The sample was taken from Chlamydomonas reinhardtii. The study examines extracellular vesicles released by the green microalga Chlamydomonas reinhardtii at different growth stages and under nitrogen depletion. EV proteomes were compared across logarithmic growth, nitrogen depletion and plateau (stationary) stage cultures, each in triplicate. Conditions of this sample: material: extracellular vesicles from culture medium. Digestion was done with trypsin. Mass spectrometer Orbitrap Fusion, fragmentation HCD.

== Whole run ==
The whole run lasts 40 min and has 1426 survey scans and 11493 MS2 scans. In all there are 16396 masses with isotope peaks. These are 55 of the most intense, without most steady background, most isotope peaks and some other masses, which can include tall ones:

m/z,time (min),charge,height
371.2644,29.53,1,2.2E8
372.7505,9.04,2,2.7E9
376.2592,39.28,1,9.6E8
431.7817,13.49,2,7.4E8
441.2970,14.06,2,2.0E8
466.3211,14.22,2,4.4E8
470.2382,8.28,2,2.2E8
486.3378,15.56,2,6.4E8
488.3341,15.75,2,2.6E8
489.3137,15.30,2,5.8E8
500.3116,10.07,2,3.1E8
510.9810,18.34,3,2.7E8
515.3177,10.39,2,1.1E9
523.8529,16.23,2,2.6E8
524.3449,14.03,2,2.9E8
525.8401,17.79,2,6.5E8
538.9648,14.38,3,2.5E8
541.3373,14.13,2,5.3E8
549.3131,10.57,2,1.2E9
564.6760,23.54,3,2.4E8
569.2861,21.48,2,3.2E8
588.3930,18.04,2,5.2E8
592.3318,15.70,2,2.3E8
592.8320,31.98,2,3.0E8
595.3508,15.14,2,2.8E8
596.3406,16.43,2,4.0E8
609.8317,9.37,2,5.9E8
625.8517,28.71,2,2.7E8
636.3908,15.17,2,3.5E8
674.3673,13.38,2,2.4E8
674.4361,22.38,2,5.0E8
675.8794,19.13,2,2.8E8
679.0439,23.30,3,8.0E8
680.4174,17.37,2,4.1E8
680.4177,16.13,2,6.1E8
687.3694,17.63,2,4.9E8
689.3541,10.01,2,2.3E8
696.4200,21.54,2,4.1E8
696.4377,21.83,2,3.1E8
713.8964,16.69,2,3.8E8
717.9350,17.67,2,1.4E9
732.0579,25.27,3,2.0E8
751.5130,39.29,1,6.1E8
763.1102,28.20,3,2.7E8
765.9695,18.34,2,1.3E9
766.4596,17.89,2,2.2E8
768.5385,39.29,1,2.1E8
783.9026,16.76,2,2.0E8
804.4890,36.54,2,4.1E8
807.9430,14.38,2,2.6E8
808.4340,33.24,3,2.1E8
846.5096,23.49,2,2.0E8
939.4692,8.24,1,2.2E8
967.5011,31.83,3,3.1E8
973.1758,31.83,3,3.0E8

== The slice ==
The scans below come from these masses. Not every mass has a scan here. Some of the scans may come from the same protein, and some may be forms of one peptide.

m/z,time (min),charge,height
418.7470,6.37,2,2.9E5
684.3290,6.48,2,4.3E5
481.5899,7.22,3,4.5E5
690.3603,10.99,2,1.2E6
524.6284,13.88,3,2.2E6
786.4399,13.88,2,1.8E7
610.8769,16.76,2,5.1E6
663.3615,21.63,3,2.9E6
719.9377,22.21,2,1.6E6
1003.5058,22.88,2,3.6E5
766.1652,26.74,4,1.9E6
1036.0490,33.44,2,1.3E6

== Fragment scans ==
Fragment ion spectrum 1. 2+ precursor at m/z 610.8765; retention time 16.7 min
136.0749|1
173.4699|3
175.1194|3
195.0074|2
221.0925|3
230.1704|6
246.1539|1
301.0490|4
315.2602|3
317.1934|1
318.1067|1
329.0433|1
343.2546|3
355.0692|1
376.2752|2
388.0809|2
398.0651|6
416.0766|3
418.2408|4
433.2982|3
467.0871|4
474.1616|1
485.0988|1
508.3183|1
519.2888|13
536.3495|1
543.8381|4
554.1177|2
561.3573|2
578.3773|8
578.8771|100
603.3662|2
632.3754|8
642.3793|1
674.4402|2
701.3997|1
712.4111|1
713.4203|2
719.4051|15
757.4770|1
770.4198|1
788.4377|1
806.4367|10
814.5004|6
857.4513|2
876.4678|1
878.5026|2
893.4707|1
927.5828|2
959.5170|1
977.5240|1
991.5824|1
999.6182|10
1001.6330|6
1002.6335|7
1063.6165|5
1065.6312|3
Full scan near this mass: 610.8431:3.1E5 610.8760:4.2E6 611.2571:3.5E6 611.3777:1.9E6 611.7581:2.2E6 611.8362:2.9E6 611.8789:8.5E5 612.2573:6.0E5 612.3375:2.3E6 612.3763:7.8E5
Identified fragments: y1 +K[+229.1629] at 376.28; y2 +G at 433.30; y3 +Q at 561.36; y4 +L at 674.44; y6 +GM[+15.9949] at 878.50; b1 +[+229.1629]-I at 343.25; y5-64 at 757.48; y6-64 at 814.50; b4-18 at 642.38; a1 at 315.26; parent-64(2+) at 578.88; intact tag at 230.17
Top hit: [+229.1629]-IGM[+15.9949]LQGK[+229.1629] (85%)
From: cGMP-dependent protein kinase (CHLRE_12g493250v5, A8JDQ7)

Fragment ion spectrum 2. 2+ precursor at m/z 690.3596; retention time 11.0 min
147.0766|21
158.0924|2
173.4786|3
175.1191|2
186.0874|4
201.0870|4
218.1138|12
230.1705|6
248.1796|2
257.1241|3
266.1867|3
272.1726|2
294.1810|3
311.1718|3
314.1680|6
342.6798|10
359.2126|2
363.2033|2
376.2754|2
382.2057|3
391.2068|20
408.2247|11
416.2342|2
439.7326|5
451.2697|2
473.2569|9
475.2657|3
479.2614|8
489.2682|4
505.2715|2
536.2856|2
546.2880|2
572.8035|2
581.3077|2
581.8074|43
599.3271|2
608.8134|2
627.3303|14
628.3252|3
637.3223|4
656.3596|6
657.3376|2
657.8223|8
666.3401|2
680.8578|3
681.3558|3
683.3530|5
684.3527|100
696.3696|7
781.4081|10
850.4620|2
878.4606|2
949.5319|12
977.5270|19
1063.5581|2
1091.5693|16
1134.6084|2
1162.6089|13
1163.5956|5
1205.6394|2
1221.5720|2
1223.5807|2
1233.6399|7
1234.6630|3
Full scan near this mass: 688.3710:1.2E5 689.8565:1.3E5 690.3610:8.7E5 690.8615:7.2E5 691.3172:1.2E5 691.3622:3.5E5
Identified fragments: y1 +Q at 147.08; y2 +A at 218.11; y7 at 696.37; b1 +[+229.1629]-E at 359.21; b2 +G at 416.23; b3 +G at 473.26; b5 +PG at 627.33; b6 +G at 684.35; b7 +P at 781.41; b8 +P at 878.46; b9 +V at 977.53; b10 +N at 1091.57; b11 +A at 1162.61; b12 +A at 1233.64; y2-17 at 201.09; b6-18 at 666.34; a6 at 656.36; a8 at 850.46; a9 at 949.53; a11 at 1134.61; parent-18(2+) at 681.36; int. NA-28 at 158.09; int. NA at 186.09; int. NAA at 257.12; int. PPV at 294.18; int. PVN at 311.17; int. PPVN at 408.22; int. PPVNA at 479.26; intact tag at 230.17
Top hit: [+229.1629]-EGGPGGPPVNAAQ (99%)
From: Pherophorin domain-containing protein (CHLRE_01g047265v5, A0A2K3E7T6)

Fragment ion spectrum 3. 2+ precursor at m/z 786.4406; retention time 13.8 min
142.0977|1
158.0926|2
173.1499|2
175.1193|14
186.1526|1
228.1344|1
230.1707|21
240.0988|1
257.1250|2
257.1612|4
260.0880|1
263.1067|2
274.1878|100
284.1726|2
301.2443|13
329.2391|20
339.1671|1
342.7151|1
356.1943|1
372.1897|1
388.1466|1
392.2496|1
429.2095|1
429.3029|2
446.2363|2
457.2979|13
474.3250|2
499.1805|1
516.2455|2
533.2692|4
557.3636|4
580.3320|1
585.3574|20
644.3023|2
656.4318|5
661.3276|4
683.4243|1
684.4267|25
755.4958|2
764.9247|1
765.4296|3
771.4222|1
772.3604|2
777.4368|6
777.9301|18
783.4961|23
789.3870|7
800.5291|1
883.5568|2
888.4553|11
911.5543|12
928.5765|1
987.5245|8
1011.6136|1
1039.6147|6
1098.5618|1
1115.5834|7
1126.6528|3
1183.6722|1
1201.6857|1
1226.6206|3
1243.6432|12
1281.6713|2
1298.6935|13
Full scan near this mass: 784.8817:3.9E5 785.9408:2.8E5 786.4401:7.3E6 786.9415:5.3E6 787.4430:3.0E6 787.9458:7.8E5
Identified fragments: y1 +R at 175.12; y2 +V at 274.19; y4 +GD at 446.24; y5 +S at 533.27; y6 +Q at 661.33; y7 +Q at 789.39; y8 +V at 888.46; y9 +V at 987.52; y10 +Q at 1115.58; y11 +Q at 1243.64; b1 +[+229.1629]-V at 329.24; b2 +Q at 457.30; b3 +Q at 585.36; b4 +V at 684.43; b5 +V at 783.50; b6 +Q at 911.55; b7 +Q at 1039.61; b8 +S at 1126.65; b9 +G at 1183.67; b10 +D at 1298.69; y1-17 at 158.09; y2-17 at 257.16; y3-17 at 372.19; y4-17 at 429.21; y5-17 at 516.25; y6-17 at 644.30; y7-17 at 772.36; y10-17 at 1098.56; y11-17 at 1226.62; b10-17 at 1281.67; a1 at 301.24; a2 at 429.30; a3 at 557.36; a4 at 656.43; a5 at 755.50; a6 at 883.56; a7 at 1011.61; parent-18(2+) at 777.44; parent-17(2+) at 777.93; int. QV at 228.13; int. QQ at 257.13; int. SGD at 260.09; int. QQV at 356.19; int. QSGD at 388.15; intact tag at 230.17
Top hit: [+229.1629]-VQQVVQQSGDVR (99%)
From: Calcium-dependent protein kinase (CHLRE_19g750597v5, A0A2K3CND8)

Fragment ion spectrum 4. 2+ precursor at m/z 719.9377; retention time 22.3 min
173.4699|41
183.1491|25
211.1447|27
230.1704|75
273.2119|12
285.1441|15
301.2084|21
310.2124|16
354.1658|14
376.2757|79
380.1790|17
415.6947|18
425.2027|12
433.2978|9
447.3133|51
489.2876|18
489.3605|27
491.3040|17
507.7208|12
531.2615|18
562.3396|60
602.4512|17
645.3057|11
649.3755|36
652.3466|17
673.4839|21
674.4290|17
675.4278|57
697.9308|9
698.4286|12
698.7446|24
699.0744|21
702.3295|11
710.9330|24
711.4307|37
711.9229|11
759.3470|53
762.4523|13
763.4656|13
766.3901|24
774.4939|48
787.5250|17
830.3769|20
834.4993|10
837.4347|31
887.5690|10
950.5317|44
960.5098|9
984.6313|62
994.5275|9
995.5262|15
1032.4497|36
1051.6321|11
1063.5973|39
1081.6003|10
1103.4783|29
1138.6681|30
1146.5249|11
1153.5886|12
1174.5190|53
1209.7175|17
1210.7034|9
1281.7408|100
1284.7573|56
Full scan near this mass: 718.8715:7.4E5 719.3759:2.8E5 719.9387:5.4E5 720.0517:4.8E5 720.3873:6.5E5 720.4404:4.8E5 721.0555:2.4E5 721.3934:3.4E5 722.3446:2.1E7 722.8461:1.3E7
Identified fragments: y1 +K[+229.1629] at 376.28; y2 +L at 489.36; y3 +L at 602.45; y4 +A at 673.48; y5 +N at 787.53; y7 +TY at 1051.63; y8 +S at 1138.67; b1 +[+229.1629]-A at 301.21; b3 +ST at 489.29; b4 +Y at 652.35; b5 +N at 766.39; b6 +A at 837.43; b7 +L at 950.53; b8 +L at 1063.60; a1 at 273.21; parent-18(2+) at 710.93; parent-17(2+) at 711.43; intact tag at 230.17
Top hit: [+229.1629]-ASTYNALLK[+229.1629] (99%)
From: Uncharacterized protein (CHLRE_12g497350v5, A0A2K3D3G3)

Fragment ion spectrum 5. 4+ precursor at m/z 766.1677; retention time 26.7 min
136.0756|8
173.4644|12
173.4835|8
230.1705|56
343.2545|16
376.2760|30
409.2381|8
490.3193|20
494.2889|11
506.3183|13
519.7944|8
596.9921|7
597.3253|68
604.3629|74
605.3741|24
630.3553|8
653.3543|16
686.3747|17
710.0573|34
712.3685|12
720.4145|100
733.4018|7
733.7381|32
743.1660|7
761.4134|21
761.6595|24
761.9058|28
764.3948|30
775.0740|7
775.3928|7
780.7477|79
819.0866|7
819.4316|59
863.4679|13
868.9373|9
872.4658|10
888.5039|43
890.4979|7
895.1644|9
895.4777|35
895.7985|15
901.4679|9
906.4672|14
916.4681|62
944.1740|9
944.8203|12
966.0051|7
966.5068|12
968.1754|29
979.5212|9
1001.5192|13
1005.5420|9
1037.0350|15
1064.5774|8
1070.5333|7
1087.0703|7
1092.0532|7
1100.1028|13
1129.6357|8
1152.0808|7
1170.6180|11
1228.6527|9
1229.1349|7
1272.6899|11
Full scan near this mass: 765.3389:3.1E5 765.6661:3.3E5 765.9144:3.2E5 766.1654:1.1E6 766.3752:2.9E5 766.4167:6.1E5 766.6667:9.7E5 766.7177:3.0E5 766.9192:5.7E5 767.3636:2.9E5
Identified fragments: none made
Top hit: no peptide assigned

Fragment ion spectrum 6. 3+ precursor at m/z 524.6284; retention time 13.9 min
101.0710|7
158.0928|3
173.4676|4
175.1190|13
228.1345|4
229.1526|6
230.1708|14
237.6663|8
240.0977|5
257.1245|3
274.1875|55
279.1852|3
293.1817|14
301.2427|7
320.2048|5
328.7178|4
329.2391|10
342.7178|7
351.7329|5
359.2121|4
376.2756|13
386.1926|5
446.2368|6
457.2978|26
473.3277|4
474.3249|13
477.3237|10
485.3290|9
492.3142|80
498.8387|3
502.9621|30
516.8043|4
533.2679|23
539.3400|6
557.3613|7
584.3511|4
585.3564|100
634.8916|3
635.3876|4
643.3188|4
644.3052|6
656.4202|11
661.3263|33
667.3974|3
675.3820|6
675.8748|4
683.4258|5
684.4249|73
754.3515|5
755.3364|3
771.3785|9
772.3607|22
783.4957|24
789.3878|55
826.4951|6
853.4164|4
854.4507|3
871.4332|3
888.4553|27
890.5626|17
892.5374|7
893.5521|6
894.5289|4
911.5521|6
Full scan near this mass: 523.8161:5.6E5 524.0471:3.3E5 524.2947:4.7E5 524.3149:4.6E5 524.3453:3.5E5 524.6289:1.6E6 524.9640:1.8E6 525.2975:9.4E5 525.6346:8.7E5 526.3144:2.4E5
The same neutral mass as scan 3, at another charge and at about the same time. The peaks in common include scan 3's b6, y1, y2, y4, y5, y6, y7 and y8.
Identified fragments: y1 +R at 175.12; y2 +V at 274.19; y4 +GD at 446.24; y5 +S at 533.27; y6 +Q at 661.33; y7 +Q at 789.39; y8 +V at 888.46; b1 +[+229.1629]-V at 329.24; b2 +Q at 457.30; b3 +Q at 585.36; b4 +V at 684.42; b5 +V at 783.50; b6 +Q at 911.55; y1-17 at 158.09; y6-18 at 643.32; y6-17 at 644.31; y7-18 at 771.38; y7-17 at 772.36; y7-18(2+) at 386.19; y8-17 at 871.43; b4-17 at 667.40; b6-17 at 894.53; a1 at 301.24; a3 at 557.36; int. QV at 228.13; int. QQ at 257.12; immonium Q at 101.07; intact tag at 230.17
Top hit: [+229.1629]-VQQVVQQSGDVR (99%)
From: Calcium-dependent protein kinase (CHLRE_19g750597v5, A0A2K3CND8)

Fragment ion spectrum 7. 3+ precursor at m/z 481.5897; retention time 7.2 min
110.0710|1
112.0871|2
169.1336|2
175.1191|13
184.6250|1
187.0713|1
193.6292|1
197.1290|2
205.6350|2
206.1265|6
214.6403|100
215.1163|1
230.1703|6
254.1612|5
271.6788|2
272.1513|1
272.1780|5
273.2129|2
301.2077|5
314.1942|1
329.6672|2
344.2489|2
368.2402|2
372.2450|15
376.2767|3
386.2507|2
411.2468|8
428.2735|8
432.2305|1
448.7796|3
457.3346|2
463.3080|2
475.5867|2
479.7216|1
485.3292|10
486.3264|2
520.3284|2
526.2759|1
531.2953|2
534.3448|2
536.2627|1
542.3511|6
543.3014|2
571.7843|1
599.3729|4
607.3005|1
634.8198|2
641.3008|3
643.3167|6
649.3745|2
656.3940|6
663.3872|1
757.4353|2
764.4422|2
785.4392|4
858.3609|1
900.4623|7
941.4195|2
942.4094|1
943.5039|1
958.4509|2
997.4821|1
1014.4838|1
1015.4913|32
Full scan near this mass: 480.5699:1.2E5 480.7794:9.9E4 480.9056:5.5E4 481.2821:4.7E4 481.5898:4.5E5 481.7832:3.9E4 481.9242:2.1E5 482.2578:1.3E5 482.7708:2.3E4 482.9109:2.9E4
Identified fragments: y1 +R at 175.12; y3 +PR at 428.27; y3(2+) at 214.64; y4 +D at 543.30; y4(2+) at 272.15; y5(2+) +D at 329.67; y9(2+) at 479.72; y10(2+) +I at 536.26; y11(2+) +A at 571.78; b1 +[+229.1629]-A at 301.21; b2 +A at 372.25; b3 +I at 485.33; b4 +G at 542.35; b5 +G at 599.37; b6 +G at 656.39; b7 +E at 785.44; b8 +D at 900.46; b9 +D at 1015.49; b11(2+) +PR at 634.82; y2-17 at 314.19; y3-17 at 411.25; y3-17(2+) at 206.13; y4-17 at 526.28; y5-17 at 641.30; b9-18 at 997.48; a1 at 273.21; a2 at 344.25; a3 at 457.33; parent-18(3+) at 475.59; int. GE at 187.07; int. PR at 254.16; immonium R-17 at 112.09; intact tag at 230.17
Top hit: [+229.1629]-AAIGGGEDDPRR (99%)
From: Uncharacterized protein (CHLRE_12g497350v5, A0A2K3D3G3)

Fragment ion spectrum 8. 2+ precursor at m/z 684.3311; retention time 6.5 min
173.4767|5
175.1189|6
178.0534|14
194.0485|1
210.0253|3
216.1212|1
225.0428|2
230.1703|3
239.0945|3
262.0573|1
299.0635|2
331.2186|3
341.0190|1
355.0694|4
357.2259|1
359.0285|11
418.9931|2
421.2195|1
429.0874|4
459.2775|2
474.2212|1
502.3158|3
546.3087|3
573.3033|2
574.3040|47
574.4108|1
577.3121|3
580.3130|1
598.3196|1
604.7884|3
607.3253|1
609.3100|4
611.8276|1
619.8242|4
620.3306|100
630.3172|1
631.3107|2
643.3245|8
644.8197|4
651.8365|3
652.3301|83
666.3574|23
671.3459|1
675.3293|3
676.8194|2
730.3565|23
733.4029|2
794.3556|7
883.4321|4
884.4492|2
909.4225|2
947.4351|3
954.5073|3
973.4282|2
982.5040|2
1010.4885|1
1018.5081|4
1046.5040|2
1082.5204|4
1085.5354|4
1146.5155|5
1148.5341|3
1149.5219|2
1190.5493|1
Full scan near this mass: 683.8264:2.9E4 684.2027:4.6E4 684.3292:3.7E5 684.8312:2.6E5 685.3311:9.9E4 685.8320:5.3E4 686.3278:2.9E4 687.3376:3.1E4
Identified fragments: y1 +R at 175.12; y3 +VM[+15.9949] at 421.22; y6 +PM[+15.9949]E at 794.36; b1 +[+229.1629]-T at 331.22; b2 +Q at 459.28; b3 +D at 574.30; b6 +PM[+15.9949]E at 947.44; b7 +V at 1046.50; y3-64 at 357.23; y6-64 at 730.36; b6-64 at 883.43; b7-64 at 982.50; a3 at 546.31; a7 at 1018.51; parent-64(2+) at 652.33; parent-18(2+) at 675.33; intact tag at 230.17
Top hit: [+229.1629]-TQDPM[+15.9949]EVM[+15.9949]R (99%)
From: cGMP-dependent protein kinase (CHLRE_12g493250v5, A8JDQ7)

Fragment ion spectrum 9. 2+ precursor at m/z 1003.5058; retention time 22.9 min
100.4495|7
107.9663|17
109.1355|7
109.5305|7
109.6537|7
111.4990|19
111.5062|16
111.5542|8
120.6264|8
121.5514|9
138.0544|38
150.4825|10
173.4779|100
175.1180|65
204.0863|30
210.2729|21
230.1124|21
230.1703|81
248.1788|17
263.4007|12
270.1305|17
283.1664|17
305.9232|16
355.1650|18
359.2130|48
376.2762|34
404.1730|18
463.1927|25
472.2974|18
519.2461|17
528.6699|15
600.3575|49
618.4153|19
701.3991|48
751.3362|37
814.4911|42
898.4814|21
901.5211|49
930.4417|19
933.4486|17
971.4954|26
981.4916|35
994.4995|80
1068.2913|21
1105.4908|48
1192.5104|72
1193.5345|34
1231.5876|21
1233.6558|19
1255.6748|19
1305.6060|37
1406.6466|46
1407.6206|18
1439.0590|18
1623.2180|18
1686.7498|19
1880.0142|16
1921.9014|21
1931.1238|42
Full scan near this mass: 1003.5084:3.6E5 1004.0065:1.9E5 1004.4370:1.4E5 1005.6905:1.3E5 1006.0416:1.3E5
Identified fragments: y1 +R at 175.12; y6 at 751.34; y9 +PQE at 1105.49; y10 +S at 1192.51; y11 +I at 1305.61; y12 +T at 1406.65; b1 +[+229.1629]-E at 359.21; b2 +L at 472.30; b3 +Q at 600.36; b4 +T at 701.40; b5 +I at 814.49; b6 +S at 901.52; b9 +PQE at 1255.67; y3-17 at 463.19; parent-18(2+) at 994.50; int. QT at 230.11; intact tag at 230.17
Top hit: [+229.1629]-ELQTISPQEAAEW[+3.9949]DR (85%)
From: cGMP-dependent protein kinase (CHLRE_12g493250v5, A8JDQ7)

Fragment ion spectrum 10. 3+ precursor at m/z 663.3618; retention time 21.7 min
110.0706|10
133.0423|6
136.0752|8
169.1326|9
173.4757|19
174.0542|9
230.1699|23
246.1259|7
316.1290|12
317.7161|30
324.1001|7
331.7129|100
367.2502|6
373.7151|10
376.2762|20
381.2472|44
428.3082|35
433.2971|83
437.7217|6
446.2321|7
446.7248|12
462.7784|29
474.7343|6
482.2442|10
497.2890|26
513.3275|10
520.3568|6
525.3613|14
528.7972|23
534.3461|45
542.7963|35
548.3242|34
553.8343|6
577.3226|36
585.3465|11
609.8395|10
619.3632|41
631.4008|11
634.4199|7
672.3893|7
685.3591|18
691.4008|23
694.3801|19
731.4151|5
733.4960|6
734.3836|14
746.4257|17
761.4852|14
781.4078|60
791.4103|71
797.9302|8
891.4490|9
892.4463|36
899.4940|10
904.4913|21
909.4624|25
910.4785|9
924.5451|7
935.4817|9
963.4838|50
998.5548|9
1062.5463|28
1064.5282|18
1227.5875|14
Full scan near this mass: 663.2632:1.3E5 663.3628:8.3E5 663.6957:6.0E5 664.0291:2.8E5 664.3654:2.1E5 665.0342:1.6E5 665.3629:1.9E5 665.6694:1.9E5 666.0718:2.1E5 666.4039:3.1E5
Identified fragments: y1 +K[+229.1629] at 376.28; y2 +G at 433.30; y3 +N[+0.9840] at 548.32; y4 +A at 619.36; y5 +D at 734.38; y6 +G at 791.41; y7 +I at 904.49; y8 +C[+57.0215] at 1064.53; y9 +Y at 1227.59; b2 +[+229.1629]-VV at 428.31; b3 +P at 525.36; b4(2+) +H at 331.71; b5 +V at 761.49; b5(2+) at 381.25; b6 +Y at 924.55; b6(2+) at 462.78; b7(2+) +C[+57.0215] at 542.80; b10(2+) +IGD at 685.36; a5 at 733.50; int. YC[+57.0215] at 324.10; immonium H at 110.07; immonium C(cam) at 133.04; immonium Y at 136.08; intact tag at 230.17
Top hit: [+229.1629]-VVPHVYC[+57.0215]IGDAN[+0.9840]GK[+229.1629] (99%)
From: Dihydrolipoyl dehydrogenase (CHLRE_01g016514v5, A0A2K3E5S1)

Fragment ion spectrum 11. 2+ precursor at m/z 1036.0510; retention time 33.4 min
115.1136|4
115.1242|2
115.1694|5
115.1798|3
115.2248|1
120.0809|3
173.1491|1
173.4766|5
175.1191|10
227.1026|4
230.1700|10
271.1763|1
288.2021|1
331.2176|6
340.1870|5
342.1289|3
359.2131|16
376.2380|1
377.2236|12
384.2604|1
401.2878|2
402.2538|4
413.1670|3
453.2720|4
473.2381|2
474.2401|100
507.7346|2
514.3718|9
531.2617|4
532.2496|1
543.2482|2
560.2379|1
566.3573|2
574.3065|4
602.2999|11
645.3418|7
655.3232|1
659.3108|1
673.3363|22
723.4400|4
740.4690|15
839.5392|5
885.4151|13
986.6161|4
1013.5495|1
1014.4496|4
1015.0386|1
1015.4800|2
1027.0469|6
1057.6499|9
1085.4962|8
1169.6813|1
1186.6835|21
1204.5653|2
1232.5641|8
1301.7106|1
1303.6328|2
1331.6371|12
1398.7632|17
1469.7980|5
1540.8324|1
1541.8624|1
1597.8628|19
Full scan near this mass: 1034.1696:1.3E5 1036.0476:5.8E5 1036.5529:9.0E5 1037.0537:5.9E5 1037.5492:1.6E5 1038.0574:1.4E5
Identified fragments: y1 +R at 175.12; y2 +I at 288.20; y3 +L at 401.29; y4 +I at 514.37; y6 +PE at 740.47; y7 +V at 839.54; y9 +AF at 1057.65; y10 +E at 1186.68; y11 +D at 1301.71; y12 +P at 1398.76; y13 +A at 1469.80; y14 +A at 1540.83; y15 +G at 1597.86; b1 +[+229.1629]-E at 359.21; b2 +N[+0.9840] at 474.24; b3 +G at 531.26; b4 +A at 602.30; b5 +A at 673.34; b7 +PD at 885.42; b8 +E at 1014.45; b9 +A at 1085.50; b10 +F at 1232.56; b11 +V at 1331.64; y2-17 at 271.18; y3-17 at 384.26; y6-17 at 723.44; b5-18 at 655.32; a1 at 331.22; a4 at 574.31; a5 at 645.34; a10 at 1204.57; a11 at 1303.63; parent-18(2+) at 1027.05; int. PE at 227.10; int. PEI at 340.19; int. PDE at 342.13; int. APDE at 413.17; int. PEIL at 453.27; int. FVPE at 473.24; int. PDEAF at 560.24; int. PEILI at 566.36; immonium F at 120.08; intact tag at 230.17
Top hit: [+229.1629]-EN[+0.9840]GAAPDEAFVPEILIR (99%)
From: Calcium-dependent protein kinase (CHLRE_19g750597v5, A0A2K3CND8)

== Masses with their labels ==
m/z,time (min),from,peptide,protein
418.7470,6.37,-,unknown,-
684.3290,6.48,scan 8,[+229.1629]-TQDPM[+15.9949]EVM[+15.9949]R,cGMP-dependent protein kinase (A8JDQ7)
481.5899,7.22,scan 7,[+229.1629]-AAIGGGEDDPRR,Uncharacterized protein (A0A2K3D3G3)
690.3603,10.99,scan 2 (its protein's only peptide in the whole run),[+229.1629]-EGGPGGPPVNAAQ,Pherophorin domain-containing protein (A0A2K3E7T6) (rests on one peptide)
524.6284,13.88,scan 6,[+229.1629]-VQQVVQQSGDVR,Calcium-dependent protein kinase (A0A2K3CND8)
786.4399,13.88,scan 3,[+229.1629]-VQQVVQQSGDVR,Calcium-dependent protein kinase (A0A2K3CND8)
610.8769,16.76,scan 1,[+229.1629]-IGM[+15.9949]LQGK[+229.1629],cGMP-dependent protein kinase (A8JDQ7)
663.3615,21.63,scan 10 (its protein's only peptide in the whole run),[+229.1629]-VVPHVYC[+57.0215]IGDAN[+0.9840]GK[+229.1629],Dihydrolipoyl dehydrogenase (A0A2K3E5S1) (rests on one peptide)
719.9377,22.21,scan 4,[+229.1629]-ASTYNALLK[+229.1629],Uncharacterized protein (A0A2K3D3G3)
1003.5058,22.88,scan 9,[+229.1629]-ELQTISPQEAAEW[+3.9949]DR,cGMP-dependent protein kinase (A8JDQ7)
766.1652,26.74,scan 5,unknown,-
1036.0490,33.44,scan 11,[+229.1629]-EN[+0.9840]GAAPDEAFVPEILIR,Calcium-dependent protein kinase (A0A2K3CND8)

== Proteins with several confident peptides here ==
- Scans 1, 8 and 9: 3 peptides of cGMP-dependent protein kinase (CHLRE_12g493250v5, A8JDQ7). These scans cover residues 601-609, 644-650 and 701-715 of its 720 residues.
- Scans 3, 6 and 11: 2 peptides of Calcium-dependent protein kinase (CHLRE_19g750597v5, A0A2K3CND8). These scans cover residues 20-31 and 294-310 of its 541 residues.
- Scans 4 and 7: 2 peptides of Uncharacterized protein (CHLRE_12g497350v5, A0A2K3D3G3). These scans cover residues 116-127 and 348-356 of its 1801 residues.